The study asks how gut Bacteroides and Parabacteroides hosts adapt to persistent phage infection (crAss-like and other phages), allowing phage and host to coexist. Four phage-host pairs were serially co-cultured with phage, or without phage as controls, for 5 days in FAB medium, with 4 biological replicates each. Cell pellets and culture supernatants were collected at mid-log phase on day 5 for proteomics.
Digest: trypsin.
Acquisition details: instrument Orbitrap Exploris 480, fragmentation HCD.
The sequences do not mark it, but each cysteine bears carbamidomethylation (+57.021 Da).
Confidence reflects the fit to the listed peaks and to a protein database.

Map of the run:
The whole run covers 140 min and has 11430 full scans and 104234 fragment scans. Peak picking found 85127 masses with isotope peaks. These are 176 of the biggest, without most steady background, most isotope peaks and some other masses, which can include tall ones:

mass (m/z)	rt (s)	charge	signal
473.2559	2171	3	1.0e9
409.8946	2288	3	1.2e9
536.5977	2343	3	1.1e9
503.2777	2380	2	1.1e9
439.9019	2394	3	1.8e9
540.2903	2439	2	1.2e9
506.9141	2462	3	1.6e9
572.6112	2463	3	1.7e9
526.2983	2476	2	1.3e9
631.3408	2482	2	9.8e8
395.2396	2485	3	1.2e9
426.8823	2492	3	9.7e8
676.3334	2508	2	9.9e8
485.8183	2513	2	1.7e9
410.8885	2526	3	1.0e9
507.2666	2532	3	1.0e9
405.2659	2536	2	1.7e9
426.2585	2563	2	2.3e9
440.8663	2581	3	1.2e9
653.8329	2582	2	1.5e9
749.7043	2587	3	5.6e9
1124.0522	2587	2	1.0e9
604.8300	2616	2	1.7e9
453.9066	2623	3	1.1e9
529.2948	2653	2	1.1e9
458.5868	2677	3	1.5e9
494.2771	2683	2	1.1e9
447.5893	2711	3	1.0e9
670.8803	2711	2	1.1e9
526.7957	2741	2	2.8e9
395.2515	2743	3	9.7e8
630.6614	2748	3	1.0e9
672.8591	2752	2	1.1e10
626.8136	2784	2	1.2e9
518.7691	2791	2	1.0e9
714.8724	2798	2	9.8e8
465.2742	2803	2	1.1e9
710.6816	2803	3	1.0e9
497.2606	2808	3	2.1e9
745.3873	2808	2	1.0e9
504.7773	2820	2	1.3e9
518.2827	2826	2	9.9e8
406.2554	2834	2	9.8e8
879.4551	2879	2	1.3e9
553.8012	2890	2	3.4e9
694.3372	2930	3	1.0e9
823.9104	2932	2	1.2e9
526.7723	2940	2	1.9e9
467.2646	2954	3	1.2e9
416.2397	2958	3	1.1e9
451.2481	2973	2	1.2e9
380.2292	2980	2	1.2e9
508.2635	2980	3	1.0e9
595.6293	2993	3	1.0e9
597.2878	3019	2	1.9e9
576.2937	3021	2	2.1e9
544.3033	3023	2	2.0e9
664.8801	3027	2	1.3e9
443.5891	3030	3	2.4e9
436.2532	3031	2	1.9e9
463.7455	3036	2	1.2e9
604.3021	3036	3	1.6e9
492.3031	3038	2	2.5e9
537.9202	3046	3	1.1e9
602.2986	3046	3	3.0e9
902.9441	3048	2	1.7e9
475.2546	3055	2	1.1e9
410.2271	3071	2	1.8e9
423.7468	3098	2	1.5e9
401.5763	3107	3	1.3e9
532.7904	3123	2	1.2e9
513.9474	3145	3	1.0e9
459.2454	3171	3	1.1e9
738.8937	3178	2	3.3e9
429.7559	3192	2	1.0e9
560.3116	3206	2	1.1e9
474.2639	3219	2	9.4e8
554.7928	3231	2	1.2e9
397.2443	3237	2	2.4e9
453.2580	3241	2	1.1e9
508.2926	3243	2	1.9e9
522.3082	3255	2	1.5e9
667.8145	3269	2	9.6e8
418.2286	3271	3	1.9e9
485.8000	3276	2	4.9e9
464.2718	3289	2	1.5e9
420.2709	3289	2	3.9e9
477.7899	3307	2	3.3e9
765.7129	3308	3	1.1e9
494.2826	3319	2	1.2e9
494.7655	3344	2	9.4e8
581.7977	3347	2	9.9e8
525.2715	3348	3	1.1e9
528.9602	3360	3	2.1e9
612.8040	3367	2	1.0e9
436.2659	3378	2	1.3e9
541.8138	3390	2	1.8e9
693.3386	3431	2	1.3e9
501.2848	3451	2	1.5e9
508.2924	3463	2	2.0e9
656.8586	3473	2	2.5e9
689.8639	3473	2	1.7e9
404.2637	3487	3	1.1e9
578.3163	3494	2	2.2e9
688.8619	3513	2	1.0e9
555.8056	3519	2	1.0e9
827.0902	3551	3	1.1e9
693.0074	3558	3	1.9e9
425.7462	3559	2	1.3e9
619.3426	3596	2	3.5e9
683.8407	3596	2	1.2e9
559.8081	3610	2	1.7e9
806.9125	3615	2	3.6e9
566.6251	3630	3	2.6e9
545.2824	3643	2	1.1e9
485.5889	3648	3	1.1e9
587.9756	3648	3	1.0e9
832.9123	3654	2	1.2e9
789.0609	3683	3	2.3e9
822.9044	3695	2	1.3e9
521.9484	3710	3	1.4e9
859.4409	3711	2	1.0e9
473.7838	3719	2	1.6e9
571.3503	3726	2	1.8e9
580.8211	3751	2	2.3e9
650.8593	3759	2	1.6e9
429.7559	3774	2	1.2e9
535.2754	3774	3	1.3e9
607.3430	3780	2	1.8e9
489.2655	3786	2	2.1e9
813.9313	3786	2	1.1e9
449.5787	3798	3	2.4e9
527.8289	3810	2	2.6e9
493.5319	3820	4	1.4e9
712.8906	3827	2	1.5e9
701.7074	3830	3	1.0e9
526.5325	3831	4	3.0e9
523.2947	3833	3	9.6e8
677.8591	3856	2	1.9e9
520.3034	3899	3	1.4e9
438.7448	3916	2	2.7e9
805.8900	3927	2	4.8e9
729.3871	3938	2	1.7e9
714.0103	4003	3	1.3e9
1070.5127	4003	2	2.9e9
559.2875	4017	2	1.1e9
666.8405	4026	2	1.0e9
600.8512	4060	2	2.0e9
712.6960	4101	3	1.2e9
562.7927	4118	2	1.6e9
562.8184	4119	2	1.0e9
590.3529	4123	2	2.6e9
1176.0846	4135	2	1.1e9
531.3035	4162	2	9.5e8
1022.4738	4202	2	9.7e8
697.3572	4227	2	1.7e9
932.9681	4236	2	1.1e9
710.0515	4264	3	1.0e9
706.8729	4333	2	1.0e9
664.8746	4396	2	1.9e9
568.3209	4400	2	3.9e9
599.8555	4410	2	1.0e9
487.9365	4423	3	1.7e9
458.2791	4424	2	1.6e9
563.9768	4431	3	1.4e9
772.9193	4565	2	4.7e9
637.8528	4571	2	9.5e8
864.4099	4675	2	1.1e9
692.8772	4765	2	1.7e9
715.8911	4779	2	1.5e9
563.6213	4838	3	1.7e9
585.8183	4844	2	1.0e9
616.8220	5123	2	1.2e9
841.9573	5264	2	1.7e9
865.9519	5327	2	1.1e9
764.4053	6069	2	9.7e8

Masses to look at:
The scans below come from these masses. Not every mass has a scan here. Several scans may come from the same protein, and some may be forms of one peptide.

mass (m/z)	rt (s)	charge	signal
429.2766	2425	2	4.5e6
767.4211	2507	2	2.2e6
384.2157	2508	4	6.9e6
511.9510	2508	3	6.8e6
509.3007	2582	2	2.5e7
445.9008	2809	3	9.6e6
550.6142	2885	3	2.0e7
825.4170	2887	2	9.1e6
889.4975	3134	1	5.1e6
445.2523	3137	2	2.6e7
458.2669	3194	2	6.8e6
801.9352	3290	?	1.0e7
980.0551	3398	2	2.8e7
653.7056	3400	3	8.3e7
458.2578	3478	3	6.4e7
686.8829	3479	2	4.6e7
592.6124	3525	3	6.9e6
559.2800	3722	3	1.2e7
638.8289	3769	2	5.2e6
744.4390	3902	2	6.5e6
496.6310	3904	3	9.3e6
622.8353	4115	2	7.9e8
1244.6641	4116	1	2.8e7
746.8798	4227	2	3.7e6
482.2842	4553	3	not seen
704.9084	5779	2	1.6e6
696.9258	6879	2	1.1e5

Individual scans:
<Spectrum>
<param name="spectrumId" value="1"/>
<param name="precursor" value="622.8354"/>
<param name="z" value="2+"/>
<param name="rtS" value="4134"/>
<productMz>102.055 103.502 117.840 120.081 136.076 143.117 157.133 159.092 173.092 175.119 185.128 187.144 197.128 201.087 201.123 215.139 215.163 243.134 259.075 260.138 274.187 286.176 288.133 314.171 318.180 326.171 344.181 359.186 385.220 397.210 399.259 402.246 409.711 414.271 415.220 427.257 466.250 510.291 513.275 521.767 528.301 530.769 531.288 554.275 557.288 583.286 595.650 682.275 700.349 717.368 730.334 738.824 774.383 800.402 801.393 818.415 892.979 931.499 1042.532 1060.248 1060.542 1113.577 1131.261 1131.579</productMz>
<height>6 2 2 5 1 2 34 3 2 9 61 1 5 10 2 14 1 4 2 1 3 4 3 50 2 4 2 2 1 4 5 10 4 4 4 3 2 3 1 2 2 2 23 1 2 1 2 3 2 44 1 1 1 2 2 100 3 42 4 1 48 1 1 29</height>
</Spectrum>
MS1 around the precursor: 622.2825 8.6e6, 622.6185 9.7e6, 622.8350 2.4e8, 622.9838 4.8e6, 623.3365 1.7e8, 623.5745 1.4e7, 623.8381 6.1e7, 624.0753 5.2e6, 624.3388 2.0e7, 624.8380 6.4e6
Leading candidate: IAEITWEQVR (prob. 0.99)
Protein: Large ribosomal subunit protein uL11 (rplK, A0A3E4L209, Bacteroides intestinalis)
Annotated peaks: [(818.415, "y6"), (185.128, "b2"), (314.171, "b3"), (1060.542, "y8"), (717.368, "y5"), (931.499, "y7"), (157.133, "a2"), (1131.579, "y9"), (531.288, "y4"), (215.139, "internal IT"), (201.087, "internal AE"), (402.246, "y3"), (175.119, "y1"), (102.055, "imm(E)"), (399.259, "a4"), (197.128, "internal IT-18"), (286.176, "a3"), (1042.532, "y8-18"), (326.171, "internal EIT-18"), (243.134, "internal EI"), (409.711, "y6(2+)"), (415.220, "internal AEIT"), (274.187, "y2"), (427.257, "b4"), (288.133, "internal TW"), (510.291, "b5-18"), (159.092, "imm(W)"), (528.301, "b5"), (530.769, "y8(2+)"), (800.402, "y6-18"), (173.092, "internal AE-28"), (359.186, "y5(2+)"), (801.393, "y6-17"), (344.181, "internal EIT"), (466.250, "y7(2+)"), (521.767, "y8-18(2+)"), (557.288, "y9-18(2+)"), (187.144, "internal IT-28"), (260.138, "internal TW-28"), (513.275, "y4-18"), (1113.577, "y9-18"), (385.220, "y3-17")]

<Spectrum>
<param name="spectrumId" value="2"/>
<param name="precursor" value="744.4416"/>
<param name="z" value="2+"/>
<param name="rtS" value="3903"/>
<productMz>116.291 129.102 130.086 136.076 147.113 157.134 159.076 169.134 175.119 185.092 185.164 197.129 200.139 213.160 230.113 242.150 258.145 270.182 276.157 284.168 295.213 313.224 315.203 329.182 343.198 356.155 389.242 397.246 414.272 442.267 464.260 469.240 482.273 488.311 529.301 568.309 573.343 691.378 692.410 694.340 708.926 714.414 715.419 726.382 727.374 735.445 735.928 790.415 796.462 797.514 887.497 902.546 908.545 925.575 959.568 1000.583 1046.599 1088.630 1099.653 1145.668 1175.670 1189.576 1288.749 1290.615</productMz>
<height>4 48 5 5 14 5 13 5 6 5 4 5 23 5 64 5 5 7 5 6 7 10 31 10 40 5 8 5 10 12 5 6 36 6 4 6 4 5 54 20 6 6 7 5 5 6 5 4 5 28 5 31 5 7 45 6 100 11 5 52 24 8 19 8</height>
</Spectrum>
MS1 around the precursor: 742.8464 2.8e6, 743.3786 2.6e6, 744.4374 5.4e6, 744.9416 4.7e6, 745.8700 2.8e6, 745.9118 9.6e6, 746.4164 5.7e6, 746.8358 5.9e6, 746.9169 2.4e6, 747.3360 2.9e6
Leading candidate: AKLSYQPVIVLEK (prob. 0.90)
Protein: DUF2156 domain-containing protein (DWX27_19745, A0A415AJI9, Bacteroides intestinalis)
Annotated peaks: [(129.102, "y1-18"), (797.514, "y7"), (1175.670, "y10"), (200.139, "b2"), (1288.749, "y11"), (147.113, "y1"), (1088.630, "y9"), (313.224, "b3"), (389.242, "y3"), (295.213, "b3-18"), (925.575, "y8"), (488.311, "y4"), (735.445, "p-18(2+)"), (1000.583, "b9"), (708.926, "y12(2+)"), (1099.653, "b10"), (691.378, "b6"), (908.545, "y8-17"), (258.145, "y2-18"), (136.076, "imm(Y)"), (276.157, "y2"), (130.086, "y1-17"), (887.497, "b8"), (735.928, "p-17(2+)")]

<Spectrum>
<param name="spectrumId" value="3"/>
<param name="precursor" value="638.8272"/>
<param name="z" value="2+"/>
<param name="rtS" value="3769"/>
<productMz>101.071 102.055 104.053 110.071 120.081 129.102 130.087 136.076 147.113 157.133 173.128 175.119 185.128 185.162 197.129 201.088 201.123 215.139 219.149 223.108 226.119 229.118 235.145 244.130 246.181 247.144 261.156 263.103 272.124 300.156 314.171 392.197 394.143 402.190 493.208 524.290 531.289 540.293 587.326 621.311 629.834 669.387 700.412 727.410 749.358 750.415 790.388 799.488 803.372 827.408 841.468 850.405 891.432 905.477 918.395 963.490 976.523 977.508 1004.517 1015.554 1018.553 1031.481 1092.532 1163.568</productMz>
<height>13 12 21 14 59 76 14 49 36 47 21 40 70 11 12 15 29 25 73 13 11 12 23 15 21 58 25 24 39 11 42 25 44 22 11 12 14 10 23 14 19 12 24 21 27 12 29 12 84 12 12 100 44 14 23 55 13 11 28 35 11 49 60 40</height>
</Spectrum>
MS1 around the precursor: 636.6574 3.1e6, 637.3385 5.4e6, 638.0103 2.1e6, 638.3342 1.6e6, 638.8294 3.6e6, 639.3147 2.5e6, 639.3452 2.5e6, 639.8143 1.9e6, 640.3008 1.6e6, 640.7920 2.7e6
Against scan 1, this peptide measures about 31.98 Da heavier. Recurring here: that scan's b2, b3, y1 and y4. Moved by the same mass: that scan's y5 to 749.358, y6 to 850.405, y7 to 963.490, y8 to 1092.532, y9 to 1163.568.
Leading candidate: IAEITW(+31.99)EQVR (prob. 0.90)
Protein: Large ribosomal subunit protein uL11 (rplK, A0A3E4L209, Bacteroides intestinalis)
Annotated peaks: [(850.405, "y6"), (185.128, "b2"), (1092.532, "y8"), (963.490, "y7"), (157.133, "a2"), (314.171, "b3"), (1163.568, "y9"), (175.119, "y1"), (749.358, "y5"), (531.289, "y4"), (101.071, "imm(Q)"), (102.055, "imm(E)")]

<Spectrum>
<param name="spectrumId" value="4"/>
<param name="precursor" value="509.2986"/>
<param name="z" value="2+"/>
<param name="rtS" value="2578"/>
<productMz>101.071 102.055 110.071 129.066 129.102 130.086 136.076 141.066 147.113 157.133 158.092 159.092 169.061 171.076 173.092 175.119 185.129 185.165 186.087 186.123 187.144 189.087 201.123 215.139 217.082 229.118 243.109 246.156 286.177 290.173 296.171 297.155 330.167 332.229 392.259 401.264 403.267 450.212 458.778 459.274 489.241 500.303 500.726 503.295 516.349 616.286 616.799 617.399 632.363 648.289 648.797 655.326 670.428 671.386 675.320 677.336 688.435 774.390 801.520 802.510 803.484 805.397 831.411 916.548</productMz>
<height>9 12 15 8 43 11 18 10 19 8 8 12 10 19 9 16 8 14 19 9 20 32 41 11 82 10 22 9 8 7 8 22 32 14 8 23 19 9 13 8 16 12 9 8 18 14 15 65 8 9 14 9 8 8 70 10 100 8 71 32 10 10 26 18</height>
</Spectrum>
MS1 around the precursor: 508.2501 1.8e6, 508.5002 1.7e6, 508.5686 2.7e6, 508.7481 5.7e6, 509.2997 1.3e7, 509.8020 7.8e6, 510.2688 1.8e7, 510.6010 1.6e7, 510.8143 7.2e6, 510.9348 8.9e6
Leading candidate: TDLATLAGKK (prob. 0.99)
Protein: DUF2156 domain-containing protein (DWX27_19745, A0A415AJI9, Bacteroides intestinalis)
Annotated peaks: [(688.435, "y7"), (217.082, "b2"), (801.520, "y8"), (617.399, "y6"), (129.102, "y1-18"), (201.123, "internal DL-28"), (189.087, "a2"), (330.167, "b3"), (401.264, "y8(2+)"), (187.144, "internal TL-28"), (147.113, "y1"), (403.267, "y4"), (916.548, "y9"), (516.349, "y5"), (332.229, "y3"), (458.778, "y9(2+)"), (130.086, "y1-17"), (215.139, "internal TL"), (229.118, "internal DL"), (101.071, "internal AG-28"), (186.123, "internal GK"), (173.092, "internal AT"), (129.066, "internal AG"), (392.259, "y8-18(2+)"), (185.129, "internal LA"), (286.177, "internal LAT"), (670.428, "y7-18"), (157.133, "internal LA-28")]
Likely co-fragmented peptide: ANGVWNEAR (2+, m/z 508.75): y1 175.119, b2 186.087, b3 243.109, y2 246.156, y4 489.241, y5 675.320, y6 774.390, y7 831.411

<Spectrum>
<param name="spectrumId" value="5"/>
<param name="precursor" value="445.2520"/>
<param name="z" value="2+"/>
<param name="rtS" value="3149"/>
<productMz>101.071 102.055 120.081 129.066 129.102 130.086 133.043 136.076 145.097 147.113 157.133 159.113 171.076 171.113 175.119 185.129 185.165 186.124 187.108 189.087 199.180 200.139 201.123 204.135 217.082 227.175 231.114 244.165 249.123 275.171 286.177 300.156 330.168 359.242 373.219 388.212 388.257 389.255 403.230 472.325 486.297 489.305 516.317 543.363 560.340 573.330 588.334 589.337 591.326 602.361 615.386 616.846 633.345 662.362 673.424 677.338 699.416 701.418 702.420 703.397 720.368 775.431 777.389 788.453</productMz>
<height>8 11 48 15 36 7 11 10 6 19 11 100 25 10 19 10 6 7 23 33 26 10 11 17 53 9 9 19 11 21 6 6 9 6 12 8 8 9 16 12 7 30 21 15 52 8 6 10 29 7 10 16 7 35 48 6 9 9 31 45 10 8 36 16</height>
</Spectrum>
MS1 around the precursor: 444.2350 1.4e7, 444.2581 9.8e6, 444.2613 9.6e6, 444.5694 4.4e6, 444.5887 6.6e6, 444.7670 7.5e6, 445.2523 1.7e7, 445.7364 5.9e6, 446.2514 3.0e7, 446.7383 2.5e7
Against scan 4, the neutral mass is about 128.09 Da lighter. Shared peaks include that scan's b2, b3 and y1. Shifted by that mass: that scan's y3 to 204.135 (y2 here), y4 to 275.171 (y3 here), y5 to 388.257 (y4 here), y6 to 489.305 (y5 here), y7 to 560.340 (y6 here).
Leading candidate: TDLATLAGK (prob. 0.99)
Protein: DUF2156 domain-containing protein (DWX27_19745, A0A415AJI9, Bacteroides intestinalis)
Annotated peaks: [(217.082, "b2"), (560.340, "y6"), (673.424, "y7"), (129.102, "y1-18"), (189.087, "a2"), (489.305, "y5"), (187.108, "y2-17"), (275.171, "y3"), (147.113, "y1"), (204.135, "y2"), (788.453, "y8"), (330.168, "b3"), (388.257, "y4"), (130.086, "y1-17"), (186.124, "y2-18"), (300.156, "internal DLA"), (286.177, "internal LAT")]
Likely co-fragmented peptide: SVCAILAR (2+, m/z 445.25): y1 175.119, y3 359.242, y4 472.325, y5 543.363, y6 703.397

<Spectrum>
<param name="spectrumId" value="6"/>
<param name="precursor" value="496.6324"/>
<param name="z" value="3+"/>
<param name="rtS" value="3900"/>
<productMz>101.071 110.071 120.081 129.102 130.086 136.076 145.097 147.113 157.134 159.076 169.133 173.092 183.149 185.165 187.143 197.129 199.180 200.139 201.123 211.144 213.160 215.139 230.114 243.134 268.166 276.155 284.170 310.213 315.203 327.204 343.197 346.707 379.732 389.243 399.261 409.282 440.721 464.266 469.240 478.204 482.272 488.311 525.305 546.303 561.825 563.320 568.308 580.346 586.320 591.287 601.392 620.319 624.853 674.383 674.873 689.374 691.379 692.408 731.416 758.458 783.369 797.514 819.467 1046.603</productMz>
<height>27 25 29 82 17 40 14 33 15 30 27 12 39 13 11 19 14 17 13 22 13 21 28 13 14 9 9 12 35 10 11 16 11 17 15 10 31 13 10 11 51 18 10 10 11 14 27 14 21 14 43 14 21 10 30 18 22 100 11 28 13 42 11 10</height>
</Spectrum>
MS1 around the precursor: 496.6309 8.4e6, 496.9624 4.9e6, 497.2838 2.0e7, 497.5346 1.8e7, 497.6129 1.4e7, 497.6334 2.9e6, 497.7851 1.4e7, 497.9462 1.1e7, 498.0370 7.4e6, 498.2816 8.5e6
Same neutral mass as scan 2, in a different charge state and at about the same time. Shared peaks include scan 2's b2, b6, y1, y2, y3, y4 and y7.
Leading candidate: AKLSYQPVIVLEK (prob. 0.99)
Protein: DUF2156 domain-containing protein (DWX27_19745, A0A415AJI9, Bacteroides intestinalis)
Annotated peaks: [(129.102, "y1-18"), (601.392, "y5"), (797.514, "y7"), (136.076, "imm(Y)"), (147.113, "y1"), (101.071, "imm(Q)"), (691.379, "b6"), (488.311, "y4"), (389.243, "y3"), (200.139, "b2"), (130.086, "y1-17"), (399.261, "y7(2+)"), (563.320, "b5"), (310.213, "internal PVI"), (409.282, "internal PVIV"), (276.155, "y2")]

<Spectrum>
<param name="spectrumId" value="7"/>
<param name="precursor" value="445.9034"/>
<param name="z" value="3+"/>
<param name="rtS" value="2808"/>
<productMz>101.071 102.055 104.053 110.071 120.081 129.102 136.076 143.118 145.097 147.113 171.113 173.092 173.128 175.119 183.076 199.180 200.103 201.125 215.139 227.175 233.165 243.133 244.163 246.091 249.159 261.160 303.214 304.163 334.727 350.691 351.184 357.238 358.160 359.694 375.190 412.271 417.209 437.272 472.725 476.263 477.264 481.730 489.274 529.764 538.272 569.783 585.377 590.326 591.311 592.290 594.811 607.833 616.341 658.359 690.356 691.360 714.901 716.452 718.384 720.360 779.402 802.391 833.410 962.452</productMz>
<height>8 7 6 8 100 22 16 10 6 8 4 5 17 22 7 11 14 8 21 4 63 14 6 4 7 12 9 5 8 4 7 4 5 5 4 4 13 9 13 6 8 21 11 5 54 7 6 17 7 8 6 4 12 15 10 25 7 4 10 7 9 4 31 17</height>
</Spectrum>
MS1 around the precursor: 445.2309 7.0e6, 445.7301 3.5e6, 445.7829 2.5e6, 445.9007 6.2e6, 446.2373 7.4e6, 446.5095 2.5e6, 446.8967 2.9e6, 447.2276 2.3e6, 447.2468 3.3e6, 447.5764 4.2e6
Leading candidate: FILEDQTGKER (prob. 0.99)
Protein: Biotin--[acetyl-CoA-carboxylase] ligase (DWX27_11465, A0A3E4I6Q8, Bacteroides intestinalis)
Annotated peaks: [(120.081, "imm(F)"), (233.165, "a2"), (538.272, "y9(2+)"), (833.410, "y7"), (175.119, "y1"), (215.139, "internal LE-28"), (481.730, "y8(2+)"), (590.326, "y5"), (962.452, "y8"), (243.133, "internal LE"), (417.209, "y7(2+)"), (472.725, "y8-18(2+)"), (261.160, "b2"), (199.180, "internal IL-28"), (489.274, "y4"), (718.384, "y6"), (101.071, "imm(Q)"), (102.055, "imm(E)"), (351.184, "y6-17(2+)"), (594.811, "y10(2+)"), (359.694, "y6(2+)"), (358.160, "internal LED"), (304.163, "y2"), (529.764, "y9-17(2+)"), (227.175, "internal IL"), (350.691, "y6-18(2+)")]

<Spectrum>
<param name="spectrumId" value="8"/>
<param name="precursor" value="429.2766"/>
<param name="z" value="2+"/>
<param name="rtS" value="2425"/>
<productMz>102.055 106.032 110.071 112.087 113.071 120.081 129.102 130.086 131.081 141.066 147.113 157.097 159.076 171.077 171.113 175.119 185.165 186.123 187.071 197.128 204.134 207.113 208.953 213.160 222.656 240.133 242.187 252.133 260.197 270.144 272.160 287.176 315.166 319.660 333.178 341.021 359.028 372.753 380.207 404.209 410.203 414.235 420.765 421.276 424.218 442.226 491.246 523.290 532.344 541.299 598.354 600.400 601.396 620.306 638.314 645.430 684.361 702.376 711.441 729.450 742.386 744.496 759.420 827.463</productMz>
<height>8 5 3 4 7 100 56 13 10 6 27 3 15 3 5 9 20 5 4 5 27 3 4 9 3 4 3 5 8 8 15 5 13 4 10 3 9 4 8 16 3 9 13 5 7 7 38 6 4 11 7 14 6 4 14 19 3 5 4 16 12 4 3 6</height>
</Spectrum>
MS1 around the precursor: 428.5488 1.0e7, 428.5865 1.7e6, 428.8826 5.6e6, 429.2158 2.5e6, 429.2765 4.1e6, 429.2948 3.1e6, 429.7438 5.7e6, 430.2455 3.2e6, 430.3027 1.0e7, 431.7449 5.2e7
Leading candidate: KEVAGLIK (prob. 0.65)
Protein: Large ribosomal subunit protein uL11 (rplK, A0A3E4L209, Bacteroides intestinalis), if the peptide is right
Annotated peaks: [(129.102, "y1-18"), (147.113, "y1"), (729.450, "y7"), (420.765, "p-17(2+)"), (130.086, "y1-17"), (102.055, "imm(E)"), (260.197, "y2"), (598.354, "b6"), (711.441, "b7"), (240.133, "b2-18"), (242.187, "y2-18")]

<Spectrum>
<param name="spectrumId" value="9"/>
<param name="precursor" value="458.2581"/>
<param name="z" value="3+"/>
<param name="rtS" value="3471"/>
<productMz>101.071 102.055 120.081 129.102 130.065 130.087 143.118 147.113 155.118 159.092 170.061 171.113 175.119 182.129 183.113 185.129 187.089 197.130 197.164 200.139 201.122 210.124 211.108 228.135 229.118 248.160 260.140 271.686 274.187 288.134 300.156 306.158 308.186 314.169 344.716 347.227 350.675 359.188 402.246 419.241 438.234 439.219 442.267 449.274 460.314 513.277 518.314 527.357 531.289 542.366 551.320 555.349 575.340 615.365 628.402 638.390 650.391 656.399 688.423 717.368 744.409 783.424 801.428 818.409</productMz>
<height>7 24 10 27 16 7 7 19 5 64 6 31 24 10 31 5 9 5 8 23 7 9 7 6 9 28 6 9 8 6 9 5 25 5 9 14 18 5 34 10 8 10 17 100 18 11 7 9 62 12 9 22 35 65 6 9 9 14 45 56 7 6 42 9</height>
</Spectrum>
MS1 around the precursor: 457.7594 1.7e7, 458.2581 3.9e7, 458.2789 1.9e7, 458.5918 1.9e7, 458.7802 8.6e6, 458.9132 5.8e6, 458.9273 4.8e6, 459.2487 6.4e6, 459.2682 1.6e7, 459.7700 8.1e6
Compared with scan 1, this peptide measures about 128.10 Da heavier. The peaks in common include that scan's y1, y2, y3, y4, y5, y5(2+) and y6. Shifted by that mass: that scan's b3 to 442.267 (b4 here), b4 to 555.349 (b5 here), b5 to 656.399 (b6 here).
Leading candidate: KIAEITWEQVR (prob. 0.95)
Protein: Large ribosomal subunit protein uL11 (rplK, A0A3E4L209, Bacteroides intestinalis)
Annotated peaks: [(159.092, "imm(W)"), (531.289, "y4"), (717.368, "y5"), (402.246, "y3"), (102.055, "imm(E)"), (175.119, "y1"), (555.349, "b5"), (350.675, "y5-17(2+)"), (442.267, "b4"), (656.399, "b6"), (513.277, "y4-18"), (638.390, "b6-18"), (818.409, "y6"), (527.357, "a5"), (274.187, "y2"), (101.071, "imm(Q)"), (628.402, "a6"), (314.169, "internal IAE"), (359.188, "y5(2+)")]
Likely co-fragmented peptide: IGEPVLMR (2+, m/z 457.76): b2 171.113, b3 300.156, y2 306.158, y3 419.241, y4 518.314, y5 615.365, y6 744.409, y7 801.428

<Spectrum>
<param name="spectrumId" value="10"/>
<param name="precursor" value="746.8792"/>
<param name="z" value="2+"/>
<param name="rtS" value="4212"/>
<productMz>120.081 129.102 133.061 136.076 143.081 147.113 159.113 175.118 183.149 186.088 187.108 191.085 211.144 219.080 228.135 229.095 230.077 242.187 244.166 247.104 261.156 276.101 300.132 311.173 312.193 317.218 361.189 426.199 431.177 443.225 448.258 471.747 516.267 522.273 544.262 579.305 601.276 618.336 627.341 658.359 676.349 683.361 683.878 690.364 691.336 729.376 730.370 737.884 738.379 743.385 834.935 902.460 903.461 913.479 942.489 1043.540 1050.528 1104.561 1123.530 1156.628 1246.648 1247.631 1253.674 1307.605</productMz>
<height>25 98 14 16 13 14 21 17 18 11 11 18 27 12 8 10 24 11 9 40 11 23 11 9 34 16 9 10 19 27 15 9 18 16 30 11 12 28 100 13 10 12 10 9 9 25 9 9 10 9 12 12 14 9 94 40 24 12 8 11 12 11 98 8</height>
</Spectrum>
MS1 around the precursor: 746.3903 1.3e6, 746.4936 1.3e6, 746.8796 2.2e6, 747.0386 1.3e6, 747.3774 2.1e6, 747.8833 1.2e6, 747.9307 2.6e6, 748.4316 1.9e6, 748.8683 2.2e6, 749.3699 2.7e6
Leading candidate: SMGITVKGEFPVNN (prob. 0.99)
Protein: Large ribosomal subunit protein uL11 (rplK, A0A3E4L209, Bacteroides intestinalis)
Annotated peaks: [(247.104, "y2"), (443.225, "y4"), (120.081, "imm(F)"), (230.077, "y2-17"), (1050.528, "b10"), (276.101, "b3"), (191.085, "a2"), (903.461, "b9"), (133.061, "y1"), (1246.648, "b12"), (219.080, "b2"), (1104.561, "y10"), (426.199, "y4-17"), (229.095, "y2-18")]

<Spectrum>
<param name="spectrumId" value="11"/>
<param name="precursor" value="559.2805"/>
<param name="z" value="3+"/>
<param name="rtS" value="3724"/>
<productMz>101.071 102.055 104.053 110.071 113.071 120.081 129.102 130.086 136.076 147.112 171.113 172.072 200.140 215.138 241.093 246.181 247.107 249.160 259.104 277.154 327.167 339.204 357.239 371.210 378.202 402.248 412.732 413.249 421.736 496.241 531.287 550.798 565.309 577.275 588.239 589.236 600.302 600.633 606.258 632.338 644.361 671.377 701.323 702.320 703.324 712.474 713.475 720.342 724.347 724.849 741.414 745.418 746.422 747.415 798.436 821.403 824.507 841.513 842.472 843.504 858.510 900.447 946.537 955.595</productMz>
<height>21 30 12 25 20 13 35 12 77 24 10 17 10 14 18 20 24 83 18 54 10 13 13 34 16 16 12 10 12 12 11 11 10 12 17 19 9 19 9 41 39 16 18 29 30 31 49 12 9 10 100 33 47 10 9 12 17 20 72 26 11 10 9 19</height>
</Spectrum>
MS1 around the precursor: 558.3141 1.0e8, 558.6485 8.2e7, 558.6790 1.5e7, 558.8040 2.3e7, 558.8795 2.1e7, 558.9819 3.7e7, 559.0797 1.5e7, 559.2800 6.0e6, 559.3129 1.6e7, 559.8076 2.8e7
Leading candidate: none found
Part of the spectrum fits: GNSLLTELNR (2+, m/z 558.80): b2 172.072, b3 259.104, y3 402.248, y4 531.287, y5 632.338, y6 745.418, y7 858.510

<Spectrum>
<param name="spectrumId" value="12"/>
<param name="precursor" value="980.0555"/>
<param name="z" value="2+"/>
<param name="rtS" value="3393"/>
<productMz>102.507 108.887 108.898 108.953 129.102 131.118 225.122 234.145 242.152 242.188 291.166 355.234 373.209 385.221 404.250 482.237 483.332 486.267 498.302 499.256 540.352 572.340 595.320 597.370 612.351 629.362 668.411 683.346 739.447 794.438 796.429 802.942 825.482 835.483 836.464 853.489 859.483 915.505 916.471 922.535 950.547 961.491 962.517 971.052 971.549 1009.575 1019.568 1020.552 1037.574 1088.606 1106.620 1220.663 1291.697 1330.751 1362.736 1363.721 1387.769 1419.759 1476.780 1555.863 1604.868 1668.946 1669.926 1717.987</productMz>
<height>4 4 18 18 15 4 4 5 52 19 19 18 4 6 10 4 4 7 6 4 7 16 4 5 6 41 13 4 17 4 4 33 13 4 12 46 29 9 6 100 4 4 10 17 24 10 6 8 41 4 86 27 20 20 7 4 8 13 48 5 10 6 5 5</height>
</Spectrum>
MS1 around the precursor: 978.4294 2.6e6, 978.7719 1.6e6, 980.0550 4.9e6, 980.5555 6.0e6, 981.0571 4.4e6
Leading candidate: LQIKGGAANPSPPVGPALGSK (prob. 0.99)
Protein: Large ribosomal subunit protein uL11 (rplK, A0A3E4L209, Bacteroides intestinalis)
Annotated peaks: [(922.535, "y10"), (1106.620, "y12"), (242.152, "b2"), (1476.780, "y17"), (853.489, "b9"), (1037.574, "b11"), (629.362, "y7"), (802.942, "y18(2+)"), (859.483, "y19(2+)"), (1220.663, "y13"), (971.549, "p-17(2+)"), (1330.751, "b14"), (1291.697, "y14"), (242.188, "internal IK"), (291.166, "y3"), (355.234, "b3"), (971.052, "p-18(2+)"), (739.447, "b8"), (572.340, "y6"), (129.102, "y1-18"), (1419.759, "y16"), (668.411, "b7"), (825.482, "y9"), (836.464, "b9-17"), (1604.868, "y18"), (1009.575, "y11"), (404.250, "y4"), (1387.769, "b15"), (1020.552, "b11-17"), (540.352, "b5"), (1362.736, "y15"), (1019.568, "b11-18"), (1668.946, "b18"), (597.370, "b6"), (1555.863, "b17"), (234.145, "y2"), (483.332, "b4"), (950.547, "b10"), (1088.606, "y12-18"), (835.483, "b9-18"), (225.122, "b2-17")]

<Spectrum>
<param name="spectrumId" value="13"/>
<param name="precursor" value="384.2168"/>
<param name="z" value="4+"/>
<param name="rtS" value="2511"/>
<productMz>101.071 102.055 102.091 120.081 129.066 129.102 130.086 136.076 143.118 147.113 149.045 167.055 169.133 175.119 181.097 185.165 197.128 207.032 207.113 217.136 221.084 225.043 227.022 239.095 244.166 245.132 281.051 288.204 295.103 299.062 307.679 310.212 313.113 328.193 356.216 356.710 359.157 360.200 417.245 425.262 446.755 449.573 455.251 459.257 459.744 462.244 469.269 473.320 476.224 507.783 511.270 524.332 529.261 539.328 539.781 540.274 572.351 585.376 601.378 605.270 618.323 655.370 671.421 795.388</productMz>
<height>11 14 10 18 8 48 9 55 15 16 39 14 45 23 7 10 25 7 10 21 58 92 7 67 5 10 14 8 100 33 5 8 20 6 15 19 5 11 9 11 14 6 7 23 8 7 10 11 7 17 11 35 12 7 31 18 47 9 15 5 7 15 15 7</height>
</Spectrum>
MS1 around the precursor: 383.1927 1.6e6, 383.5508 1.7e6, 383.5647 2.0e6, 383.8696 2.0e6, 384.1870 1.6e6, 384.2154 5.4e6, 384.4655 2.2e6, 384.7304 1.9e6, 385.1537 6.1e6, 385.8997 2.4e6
Leading candidate: AVKDDLYQQAVKR (prob. 0.90)
Protein: Peptidyl-prolyl cis-trans isomerase (DWX27_21680, A0AAQ0LJ90, Bacteroides intestinalis)
Annotated peaks: [(136.076, "imm(Y)"), (175.119, "y1"), (356.710, "y6-17(2+)"), (601.378, "y5"), (143.118, "a2"), (446.755, "y7(2+)"), (529.261, "b5"), (473.320, "y4"), (101.071, "imm(Q)"), (455.251, "y11(3+)"), (618.323, "y10(2+)")]

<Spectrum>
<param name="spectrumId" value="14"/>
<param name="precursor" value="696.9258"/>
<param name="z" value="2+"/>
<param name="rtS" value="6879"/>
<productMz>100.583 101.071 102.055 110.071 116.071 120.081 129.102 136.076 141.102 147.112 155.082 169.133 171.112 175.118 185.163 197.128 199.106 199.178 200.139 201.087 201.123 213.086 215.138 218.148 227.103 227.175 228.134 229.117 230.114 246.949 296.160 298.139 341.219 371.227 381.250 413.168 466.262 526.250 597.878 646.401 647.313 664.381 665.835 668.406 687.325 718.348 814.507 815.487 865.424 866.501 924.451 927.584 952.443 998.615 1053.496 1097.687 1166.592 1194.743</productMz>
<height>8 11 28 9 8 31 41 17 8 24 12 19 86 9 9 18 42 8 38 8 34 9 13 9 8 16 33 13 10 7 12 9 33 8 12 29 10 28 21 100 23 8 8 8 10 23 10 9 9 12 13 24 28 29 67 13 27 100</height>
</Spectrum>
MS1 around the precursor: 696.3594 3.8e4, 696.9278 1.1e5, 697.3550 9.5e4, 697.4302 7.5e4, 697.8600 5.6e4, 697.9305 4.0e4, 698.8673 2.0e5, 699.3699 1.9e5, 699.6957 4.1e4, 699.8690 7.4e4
Leading candidate: TPPVAIQLLELAK (prob. 0.99)
Protein: Large ribosomal subunit protein uL11 (rplK, A0A3E4L209, Bacteroides intestinalis)
Annotated peaks: [(1194.743, "y11"), (646.401, "y12(2+)"), (171.112, "a2"), (199.106, "b2"), (129.102, "y1-18"), (200.139, "y2-18"), (201.123, "y2-17"), (998.615, "y9"), (102.055, "imm(E)"), (147.112, "y1"), (927.584, "y8"), (597.878, "y11(2+)"), (169.133, "internal PV-28"), (197.128, "internal PV"), (227.175, "internal LL"), (1097.687, "y10"), (296.160, "b3"), (381.250, "internal PVAI"), (101.071, "imm(Q)"), (466.262, "b5"), (814.507, "y7"), (218.148, "y2"), (199.178, "internal LL-28")]
Likely co-fragmented peptide: NLLTSFAGESQAR (2+, m/z 697.36): y1 175.118, b2 228.134, b3 341.219, y6 647.313, y7 718.348, y9 952.443, y10 1053.496

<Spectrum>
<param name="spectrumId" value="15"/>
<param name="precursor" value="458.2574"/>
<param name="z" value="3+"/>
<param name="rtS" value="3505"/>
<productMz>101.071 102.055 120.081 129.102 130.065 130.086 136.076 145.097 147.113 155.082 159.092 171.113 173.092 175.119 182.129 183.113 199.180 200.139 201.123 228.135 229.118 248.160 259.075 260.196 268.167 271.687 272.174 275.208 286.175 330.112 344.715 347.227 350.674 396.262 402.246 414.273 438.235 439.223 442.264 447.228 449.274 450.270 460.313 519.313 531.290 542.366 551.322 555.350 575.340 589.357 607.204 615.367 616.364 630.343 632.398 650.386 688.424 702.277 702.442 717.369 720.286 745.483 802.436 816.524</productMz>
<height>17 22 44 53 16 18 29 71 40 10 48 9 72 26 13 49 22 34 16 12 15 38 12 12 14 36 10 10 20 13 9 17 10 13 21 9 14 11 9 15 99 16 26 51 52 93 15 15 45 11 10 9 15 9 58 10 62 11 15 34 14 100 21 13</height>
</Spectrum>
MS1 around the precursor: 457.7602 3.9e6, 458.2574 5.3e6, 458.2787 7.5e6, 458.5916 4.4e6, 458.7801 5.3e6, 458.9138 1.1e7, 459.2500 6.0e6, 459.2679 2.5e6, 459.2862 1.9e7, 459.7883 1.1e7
The same precursor as scan 9. Shared peaks include scan 9's b4, b5, y1, y3, y4 and y5.
Leading candidate: KIAEITWEQVR (prob. 0.90)
Protein: Large ribosomal subunit protein uL11 (rplK, A0A3E4L209, Bacteroides intestinalis)
Annotated peaks: [(531.290, "y4"), (159.092, "imm(W)"), (717.369, "y5"), (175.119, "y1"), (102.055, "imm(E)"), (402.246, "y3"), (101.071, "imm(Q)"), (555.350, "b5"), (350.674, "y5-17(2+)"), (414.273, "a4"), (442.264, "b4")]

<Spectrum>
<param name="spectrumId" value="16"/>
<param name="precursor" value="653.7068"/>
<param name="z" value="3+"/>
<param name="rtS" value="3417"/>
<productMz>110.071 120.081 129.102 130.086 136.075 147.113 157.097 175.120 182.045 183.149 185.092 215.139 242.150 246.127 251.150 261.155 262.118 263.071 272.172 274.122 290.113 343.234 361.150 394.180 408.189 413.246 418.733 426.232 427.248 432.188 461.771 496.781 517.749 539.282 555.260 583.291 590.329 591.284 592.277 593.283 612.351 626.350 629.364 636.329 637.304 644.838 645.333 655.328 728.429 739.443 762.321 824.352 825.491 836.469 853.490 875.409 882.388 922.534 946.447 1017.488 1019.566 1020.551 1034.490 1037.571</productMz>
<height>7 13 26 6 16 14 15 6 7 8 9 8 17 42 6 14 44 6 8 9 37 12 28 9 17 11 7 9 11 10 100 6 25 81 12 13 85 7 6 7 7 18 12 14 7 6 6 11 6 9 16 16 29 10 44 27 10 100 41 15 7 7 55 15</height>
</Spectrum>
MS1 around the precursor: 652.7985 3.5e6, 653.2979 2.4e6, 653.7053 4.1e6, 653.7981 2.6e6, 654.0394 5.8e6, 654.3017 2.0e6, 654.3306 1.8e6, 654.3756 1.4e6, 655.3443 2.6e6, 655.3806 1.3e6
Same neutral mass as scan 12, in a different charge state and at about the same time. Recurring here: scan 12's b2, b8, b9, b11, y7 and y10.
Leading candidate: LQIKGGAANPSPPVGPALGSK (prob. 0.90)
Protein: Large ribosomal subunit protein uL11 (rplK, A0A3E4L209, Bacteroides intestinalis)
Annotated peaks: [(461.771, "y10(2+)"), (922.534, "y10"), (853.490, "b9"), (825.491, "a9"), (129.102, "y1-18"), (242.150, "b2"), (1037.571, "b11"), (147.113, "y1"), (629.364, "y7"), (413.246, "y9(2+)"), (427.248, "b9(2+)"), (836.469, "b9-17"), (426.232, "internal PALGS"), (739.443, "b8"), (1020.551, "b11-17"), (418.733, "b9-17(2+)"), (1019.566, "b11-18"), (728.429, "y8"), (130.086, "y1-17")]

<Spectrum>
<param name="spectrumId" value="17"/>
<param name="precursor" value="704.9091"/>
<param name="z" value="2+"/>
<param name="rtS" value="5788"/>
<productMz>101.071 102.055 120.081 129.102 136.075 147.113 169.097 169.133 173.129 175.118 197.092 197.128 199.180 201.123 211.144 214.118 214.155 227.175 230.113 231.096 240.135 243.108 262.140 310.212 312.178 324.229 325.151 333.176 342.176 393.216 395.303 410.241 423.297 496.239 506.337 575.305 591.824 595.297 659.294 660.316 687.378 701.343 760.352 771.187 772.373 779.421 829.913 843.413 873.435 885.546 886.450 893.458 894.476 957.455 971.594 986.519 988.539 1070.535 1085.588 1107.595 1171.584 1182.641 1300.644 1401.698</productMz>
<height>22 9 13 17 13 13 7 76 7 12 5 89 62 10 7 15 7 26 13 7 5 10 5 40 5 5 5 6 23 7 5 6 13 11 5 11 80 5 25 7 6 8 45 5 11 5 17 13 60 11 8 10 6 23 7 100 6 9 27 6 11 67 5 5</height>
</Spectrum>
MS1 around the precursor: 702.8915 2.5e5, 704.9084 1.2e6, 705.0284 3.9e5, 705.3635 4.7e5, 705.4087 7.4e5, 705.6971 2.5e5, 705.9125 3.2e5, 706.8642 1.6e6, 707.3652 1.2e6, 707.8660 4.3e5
Leading candidate: ILPVIITYYADK (prob. 0.99)
Protein: Large ribosomal subunit protein uL11 (rplK, A0A3E4L209, Bacteroides intestinalis)
Annotated peaks: [(986.519, "y8"), (197.128, "internal PV"), (591.824, "y10(2+)"), (169.133, "internal PV-28"), (1182.641, "y10"), (199.180, "a2"), (873.435, "y7"), (760.352, "y6"), (310.212, "internal LPV"), (1085.588, "y9"), (227.175, "b2"), (129.102, "y1-18"), (136.075, "imm(Y)"), (423.297, "b4"), (147.113, "y1"), (496.239, "y4"), (211.144, "internal LP"), (333.176, "y3"), (324.229, "b3"), (395.303, "a4"), (262.140, "y2")]
Likely co-fragmented peptide: VNQIGSLTETLNAIEM(+15.99)AHR (3+, m/z 705.03): y1 175.118, b2 214.118, y2 312.178, b3 342.176, y5 659.294, y6 772.373, y7 843.413, y8 957.455, y9 1070.535, y10 1171.584

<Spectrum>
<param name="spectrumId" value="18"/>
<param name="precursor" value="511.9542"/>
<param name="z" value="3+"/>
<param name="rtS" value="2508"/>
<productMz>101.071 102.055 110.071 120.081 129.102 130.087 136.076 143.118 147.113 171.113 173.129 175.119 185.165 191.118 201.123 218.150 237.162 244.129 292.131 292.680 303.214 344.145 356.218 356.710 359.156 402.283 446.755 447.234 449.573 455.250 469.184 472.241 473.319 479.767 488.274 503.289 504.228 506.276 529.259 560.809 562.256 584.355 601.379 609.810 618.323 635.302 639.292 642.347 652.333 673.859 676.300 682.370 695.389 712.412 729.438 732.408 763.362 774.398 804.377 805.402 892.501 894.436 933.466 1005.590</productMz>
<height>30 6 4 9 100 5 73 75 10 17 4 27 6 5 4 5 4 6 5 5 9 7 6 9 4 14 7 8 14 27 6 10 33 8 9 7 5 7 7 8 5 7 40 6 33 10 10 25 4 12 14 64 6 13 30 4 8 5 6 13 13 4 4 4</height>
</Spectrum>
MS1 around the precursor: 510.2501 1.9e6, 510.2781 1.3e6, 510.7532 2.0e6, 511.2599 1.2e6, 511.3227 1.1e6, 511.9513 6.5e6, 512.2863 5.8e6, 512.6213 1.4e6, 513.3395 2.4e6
The same neutral mass as scan 13, at another charge and at about the same time. Recurring here: scan 13's b5, y1, y4, y5, y7(2+), y10(2+) and y11(3+).
Leading candidate: AVKDDLYQQAVKR (prob. 0.90)
Protein: Peptidyl-prolyl cis-trans isomerase (DWX27_21680, A0AAQ0LJ90, Bacteroides intestinalis)
Annotated peaks: [(143.118, "a2"), (136.076, "imm(Y)"), (682.370, "y11(2+)"), (601.379, "y5"), (473.319, "y4"), (618.323, "y10(2+)"), (729.438, "y6"), (101.071, "imm(Q)"), (175.119, "y1"), (455.250, "y11(3+)"), (642.347, "b6"), (171.113, "b2"), (402.283, "y3"), (712.412, "y6-17"), (805.402, "b7"), (892.501, "y7"), (673.859, "y11-17(2+)"), (472.241, "internal KDDL"), (488.274, "y12(3+)"), (356.710, "y6-17(2+)"), (303.214, "y2"), (560.809, "y9(2+)"), (503.289, "y8(2+)"), (446.755, "y7(2+)"), (344.145, "internal DDL"), (584.355, "y5-17"), (529.259, "b5"), (506.276, "p-17(3+)"), (609.810, "y10-17(2+)"), (244.129, "internal KD"), (292.680, "y5-17(2+)"), (292.131, "internal YQ"), (359.156, "internal KDD"), (933.466, "b8"), (237.162, "y4(2+)"), (1005.590, "y8")]

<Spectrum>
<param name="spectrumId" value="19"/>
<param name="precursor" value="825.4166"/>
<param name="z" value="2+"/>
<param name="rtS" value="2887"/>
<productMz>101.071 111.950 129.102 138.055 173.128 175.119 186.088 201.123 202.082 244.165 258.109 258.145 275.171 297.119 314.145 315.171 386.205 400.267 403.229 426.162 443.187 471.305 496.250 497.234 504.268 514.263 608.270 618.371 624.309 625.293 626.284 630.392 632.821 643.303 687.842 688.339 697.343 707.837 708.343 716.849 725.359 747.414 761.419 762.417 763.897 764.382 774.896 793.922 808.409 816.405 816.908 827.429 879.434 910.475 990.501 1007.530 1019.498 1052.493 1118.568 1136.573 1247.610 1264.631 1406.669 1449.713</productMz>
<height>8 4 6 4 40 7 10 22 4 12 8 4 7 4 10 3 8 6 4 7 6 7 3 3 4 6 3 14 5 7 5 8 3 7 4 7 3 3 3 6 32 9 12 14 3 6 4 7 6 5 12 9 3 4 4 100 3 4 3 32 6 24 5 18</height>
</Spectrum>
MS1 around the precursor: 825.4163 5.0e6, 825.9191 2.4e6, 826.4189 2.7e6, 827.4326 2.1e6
Leading candidate: TVGQQEPYEFARPK (prob. 0.99)
Protein: Peptidyl-prolyl cis-trans isomerase (DWX27_21680, A0AAQ0LJ90, Bacteroides intestinalis)
Annotated peaks: [(1007.530, "y8"), (173.128, "a2"), (725.359, "y12(2+)"), (1136.573, "y9"), (1264.631, "y10"), (201.123, "b2"), (1449.713, "y12"), (618.371, "y5"), (244.165, "y2"), (816.908, "p-17(2+)"), (186.088, "internal GQ"), (314.145, "internal GQQ"), (747.414, "y6"), (101.071, "imm(Q)"), (386.205, "b4"), (258.109, "internal QE"), (643.303, "b6"), (625.293, "b6-18"), (471.305, "y4"), (688.339, "y11-17(2+)"), (129.102, "y1-18"), (400.267, "y3"), (514.263, "b5"), (443.187, "internal GQQE"), (716.849, "y12-17(2+)"), (1247.610, "y10-17"), (1406.669, "b12"), (624.309, "y10-17(2+)"), (816.405, "p-18(2+)"), (687.842, "y11-18(2+)"), (910.475, "y7"), (258.145, "b3"), (774.896, "y13(2+)"), (990.501, "y8-17"), (504.268, "y8(2+)"), (632.821, "y10(2+)"), (497.234, "b5-17"), (608.270, "internal PYEFA"), (496.250, "b5-18"), (1118.568, "y9-18")]

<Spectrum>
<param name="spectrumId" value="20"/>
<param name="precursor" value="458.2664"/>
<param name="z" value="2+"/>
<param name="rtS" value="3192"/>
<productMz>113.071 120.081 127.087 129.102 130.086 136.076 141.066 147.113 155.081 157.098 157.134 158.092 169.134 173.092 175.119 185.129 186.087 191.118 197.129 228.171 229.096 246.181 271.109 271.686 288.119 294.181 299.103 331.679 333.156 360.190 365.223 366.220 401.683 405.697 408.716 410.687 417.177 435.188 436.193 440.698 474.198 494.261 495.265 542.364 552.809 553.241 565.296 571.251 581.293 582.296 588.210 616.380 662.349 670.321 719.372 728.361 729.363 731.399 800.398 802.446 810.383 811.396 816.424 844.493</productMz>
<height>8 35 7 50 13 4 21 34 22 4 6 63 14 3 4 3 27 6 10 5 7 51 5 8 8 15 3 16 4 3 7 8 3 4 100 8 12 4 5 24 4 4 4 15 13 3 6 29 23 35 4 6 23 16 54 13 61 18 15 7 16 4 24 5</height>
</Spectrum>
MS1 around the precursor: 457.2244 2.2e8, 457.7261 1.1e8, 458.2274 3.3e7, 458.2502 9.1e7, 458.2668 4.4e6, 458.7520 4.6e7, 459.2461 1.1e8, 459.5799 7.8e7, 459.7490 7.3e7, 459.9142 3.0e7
Leading candidate: IADLINTR (prob. 0.45)
Protein: Biotin--[acetyl-CoA-carboxylase] ligase (DWX27_11465, A0A3E4I6Q8, Bacteroides intestinalis), if the peptide is right
Annotated peaks: [(158.092, "y1-17"), (731.399, "y6"), (802.446, "y7"), (616.380, "y5"), (157.134, "a2"), (175.119, "y1"), (185.129, "b2")]
Likely co-fragmented peptide: NAFSEAFK (2+, m/z 457.22): y1 147.113, b2 186.087, y2 294.181, b3 333.156, y4 494.261, y5 581.293, y6 728.361

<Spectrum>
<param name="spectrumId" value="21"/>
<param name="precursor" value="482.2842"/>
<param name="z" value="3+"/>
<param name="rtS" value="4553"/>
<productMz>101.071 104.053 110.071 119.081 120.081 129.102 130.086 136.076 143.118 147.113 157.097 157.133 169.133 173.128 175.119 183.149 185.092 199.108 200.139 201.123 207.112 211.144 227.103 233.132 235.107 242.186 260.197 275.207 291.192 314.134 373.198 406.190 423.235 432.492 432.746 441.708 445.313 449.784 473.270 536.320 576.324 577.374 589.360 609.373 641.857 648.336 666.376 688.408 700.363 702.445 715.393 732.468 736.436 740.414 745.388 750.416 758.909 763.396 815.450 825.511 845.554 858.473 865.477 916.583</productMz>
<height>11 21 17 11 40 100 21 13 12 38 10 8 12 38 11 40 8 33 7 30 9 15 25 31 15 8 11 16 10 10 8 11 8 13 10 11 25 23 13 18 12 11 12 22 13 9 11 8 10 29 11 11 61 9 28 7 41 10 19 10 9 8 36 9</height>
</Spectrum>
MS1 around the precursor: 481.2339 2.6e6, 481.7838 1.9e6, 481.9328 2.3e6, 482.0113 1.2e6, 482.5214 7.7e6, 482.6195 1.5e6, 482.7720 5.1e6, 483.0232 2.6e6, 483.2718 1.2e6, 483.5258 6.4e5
Leading candidate: LERPLMQGLFIK (prob. 0.99)
Protein: Peptidyl-prolyl cis-trans isomerase (DWX27_21680, A0AAQ0LJ90, Bacteroides intestinalis)
Annotated peaks: [(129.102, "y1-18"), (120.081, "imm(F)"), (147.113, "y1"), (609.373, "b5"), (130.086, "y1-17"), (104.053, "imm(M)"), (577.374, "y5"), (260.197, "y2"), (666.376, "y11(2+)"), (101.071, "imm(Q)"), (740.414, "b6"), (688.408, "y6-17"), (242.186, "y2-18")]

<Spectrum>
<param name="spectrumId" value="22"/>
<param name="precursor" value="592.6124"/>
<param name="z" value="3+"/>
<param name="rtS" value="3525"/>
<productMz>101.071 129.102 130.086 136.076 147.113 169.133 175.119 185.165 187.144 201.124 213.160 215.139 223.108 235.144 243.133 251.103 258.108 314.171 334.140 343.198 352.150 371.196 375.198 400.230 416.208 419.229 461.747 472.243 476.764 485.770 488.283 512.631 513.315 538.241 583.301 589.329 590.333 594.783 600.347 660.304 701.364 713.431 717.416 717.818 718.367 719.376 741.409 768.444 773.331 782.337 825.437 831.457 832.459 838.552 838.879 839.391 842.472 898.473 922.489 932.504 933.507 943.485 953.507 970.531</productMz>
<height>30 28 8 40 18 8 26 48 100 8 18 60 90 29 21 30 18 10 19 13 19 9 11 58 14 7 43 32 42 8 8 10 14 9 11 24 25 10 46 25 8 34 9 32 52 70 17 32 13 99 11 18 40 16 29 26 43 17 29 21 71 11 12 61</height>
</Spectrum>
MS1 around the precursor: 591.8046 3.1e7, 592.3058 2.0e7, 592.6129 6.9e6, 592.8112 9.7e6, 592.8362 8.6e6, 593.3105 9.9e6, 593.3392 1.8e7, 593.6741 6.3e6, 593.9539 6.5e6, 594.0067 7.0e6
Leading candidate: VLEDMIEDANREGER (prob. 0.99)
Protein: DUF2156 domain-containing protein (DWX27_19745, A0A415AJI9, Bacteroides intestinalis)
Annotated peaks: [(782.337, "y13(2+)"), (185.165, "a2"), (717.818, "y12(2+)"), (838.879, "y14(2+)"), (175.119, "y1"), (660.304, "y11(2+)"), (213.160, "b2"), (416.208, "y7(2+)"), (773.331, "y13-18(2+)"), (594.783, "y10(2+)"), (538.241, "y9(2+)")]
Likely co-fragmented peptide: TIQELSIPQR (2+, m/z 592.84): b2 215.139, b3 343.198, y3 400.230, b4 472.243, y4 513.315, y5 600.347, y6 713.431, y7 842.472, y8 970.531

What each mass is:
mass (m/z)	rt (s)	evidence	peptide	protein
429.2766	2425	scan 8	KEVAGLIK (uncertain)	rplK, if the peptide is right
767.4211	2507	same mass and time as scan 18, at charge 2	AVKDDLYQQAVKR	Peptidyl-prolyl cis-trans isomerase (A0AAQ0LJ90)
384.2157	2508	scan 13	AVKDDLYQQAVKR	Peptidyl-prolyl cis-trans isomerase (A0AAQ0LJ90)
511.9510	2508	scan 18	AVKDDLYQQAVKR	Peptidyl-prolyl cis-trans isomerase (A0AAQ0LJ90)
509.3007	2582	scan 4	TDLATLAGKK	DUF2156 domain-containing protein (A0A415AJI9)
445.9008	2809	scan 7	FILEDQTGKER	Biotin--[acetyl-CoA-carboxylase] ligase (A0A3E4I6Q8)
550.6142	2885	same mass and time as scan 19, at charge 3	TVGQQEPYEFARPK	Peptidyl-prolyl cis-trans isomerase (A0AAQ0LJ90)
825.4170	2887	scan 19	TVGQQEPYEFARPK	Peptidyl-prolyl cis-trans isomerase (A0AAQ0LJ90)
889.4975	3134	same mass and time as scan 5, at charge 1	TDLATLAGK	DUF2156 domain-containing protein (A0A415AJI9)
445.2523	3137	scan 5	TDLATLAGK	DUF2156 domain-containing protein (A0A415AJI9)
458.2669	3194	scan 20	IADLINTR (only a guess)	Biotin--[acetyl-CoA-carboxylase] ligase (A0A3E4I6Q8), if the peptide is right
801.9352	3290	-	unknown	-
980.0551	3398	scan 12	LQIKGGAANPSPPVGPALGSK	rplK
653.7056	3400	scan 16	LQIKGGAANPSPPVGPALGSK	rplK
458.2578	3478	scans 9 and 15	KIAEITWEQVR	rplK
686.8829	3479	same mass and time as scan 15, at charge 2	KIAEITWEQVR	rplK
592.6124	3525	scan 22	VLEDMIEDANREGER	DUF2156 domain-containing protein (A0A415AJI9)
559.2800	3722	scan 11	unknown	-
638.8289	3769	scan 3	IAEITW(+31.99)EQVR	rplK
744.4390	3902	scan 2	AKLSYQPVIVLEK	DUF2156 domain-containing protein (A0A415AJI9)
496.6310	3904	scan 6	AKLSYQPVIVLEK	DUF2156 domain-containing protein (A0A415AJI9)
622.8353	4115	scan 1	IAEITWEQVR	rplK
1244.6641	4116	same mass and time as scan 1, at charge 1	IAEITWEQVR	rplK
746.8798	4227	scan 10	SMGITVKGEFPVNN	rplK
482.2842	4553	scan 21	LERPLMQGLFIK	Peptidyl-prolyl cis-trans isomerase (A0AAQ0LJ90)
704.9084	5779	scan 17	ILPVIITYYADK	rplK
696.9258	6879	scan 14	TPPVAIQLLELAK	rplK

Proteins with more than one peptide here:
- Scans 1, 3, 9, 10, 12, 14, 15, 16 and 17: 6 peptides of Large ribosomal subunit protein uL11 (rplK, A0A3E4L209, Bacteroides intestinalis). These scans cover residues 11-31, 53-64, 72-84, 96-106 and 134-147 of its 147 residues. Scan 8 may belong here too.
- Scans 2, 4, 5, 6 and 22: 4 peptides of DUF2156 domain-containing protein (DWX27_19745, A0A415AJI9, Bacteroides intestinalis). These scans cover residues 76-90, 128-137 and 278-290 of its 305 residues.
- Scans 13, 18, 19 and 21: 3 peptides of Peptidyl-prolyl cis-trans isomerase (DWX27_21680, A0AAQ0LJ90, Bacteroides intestinalis). These scans cover residues 133-144, 233-246 and 262-274 of its 280 residues.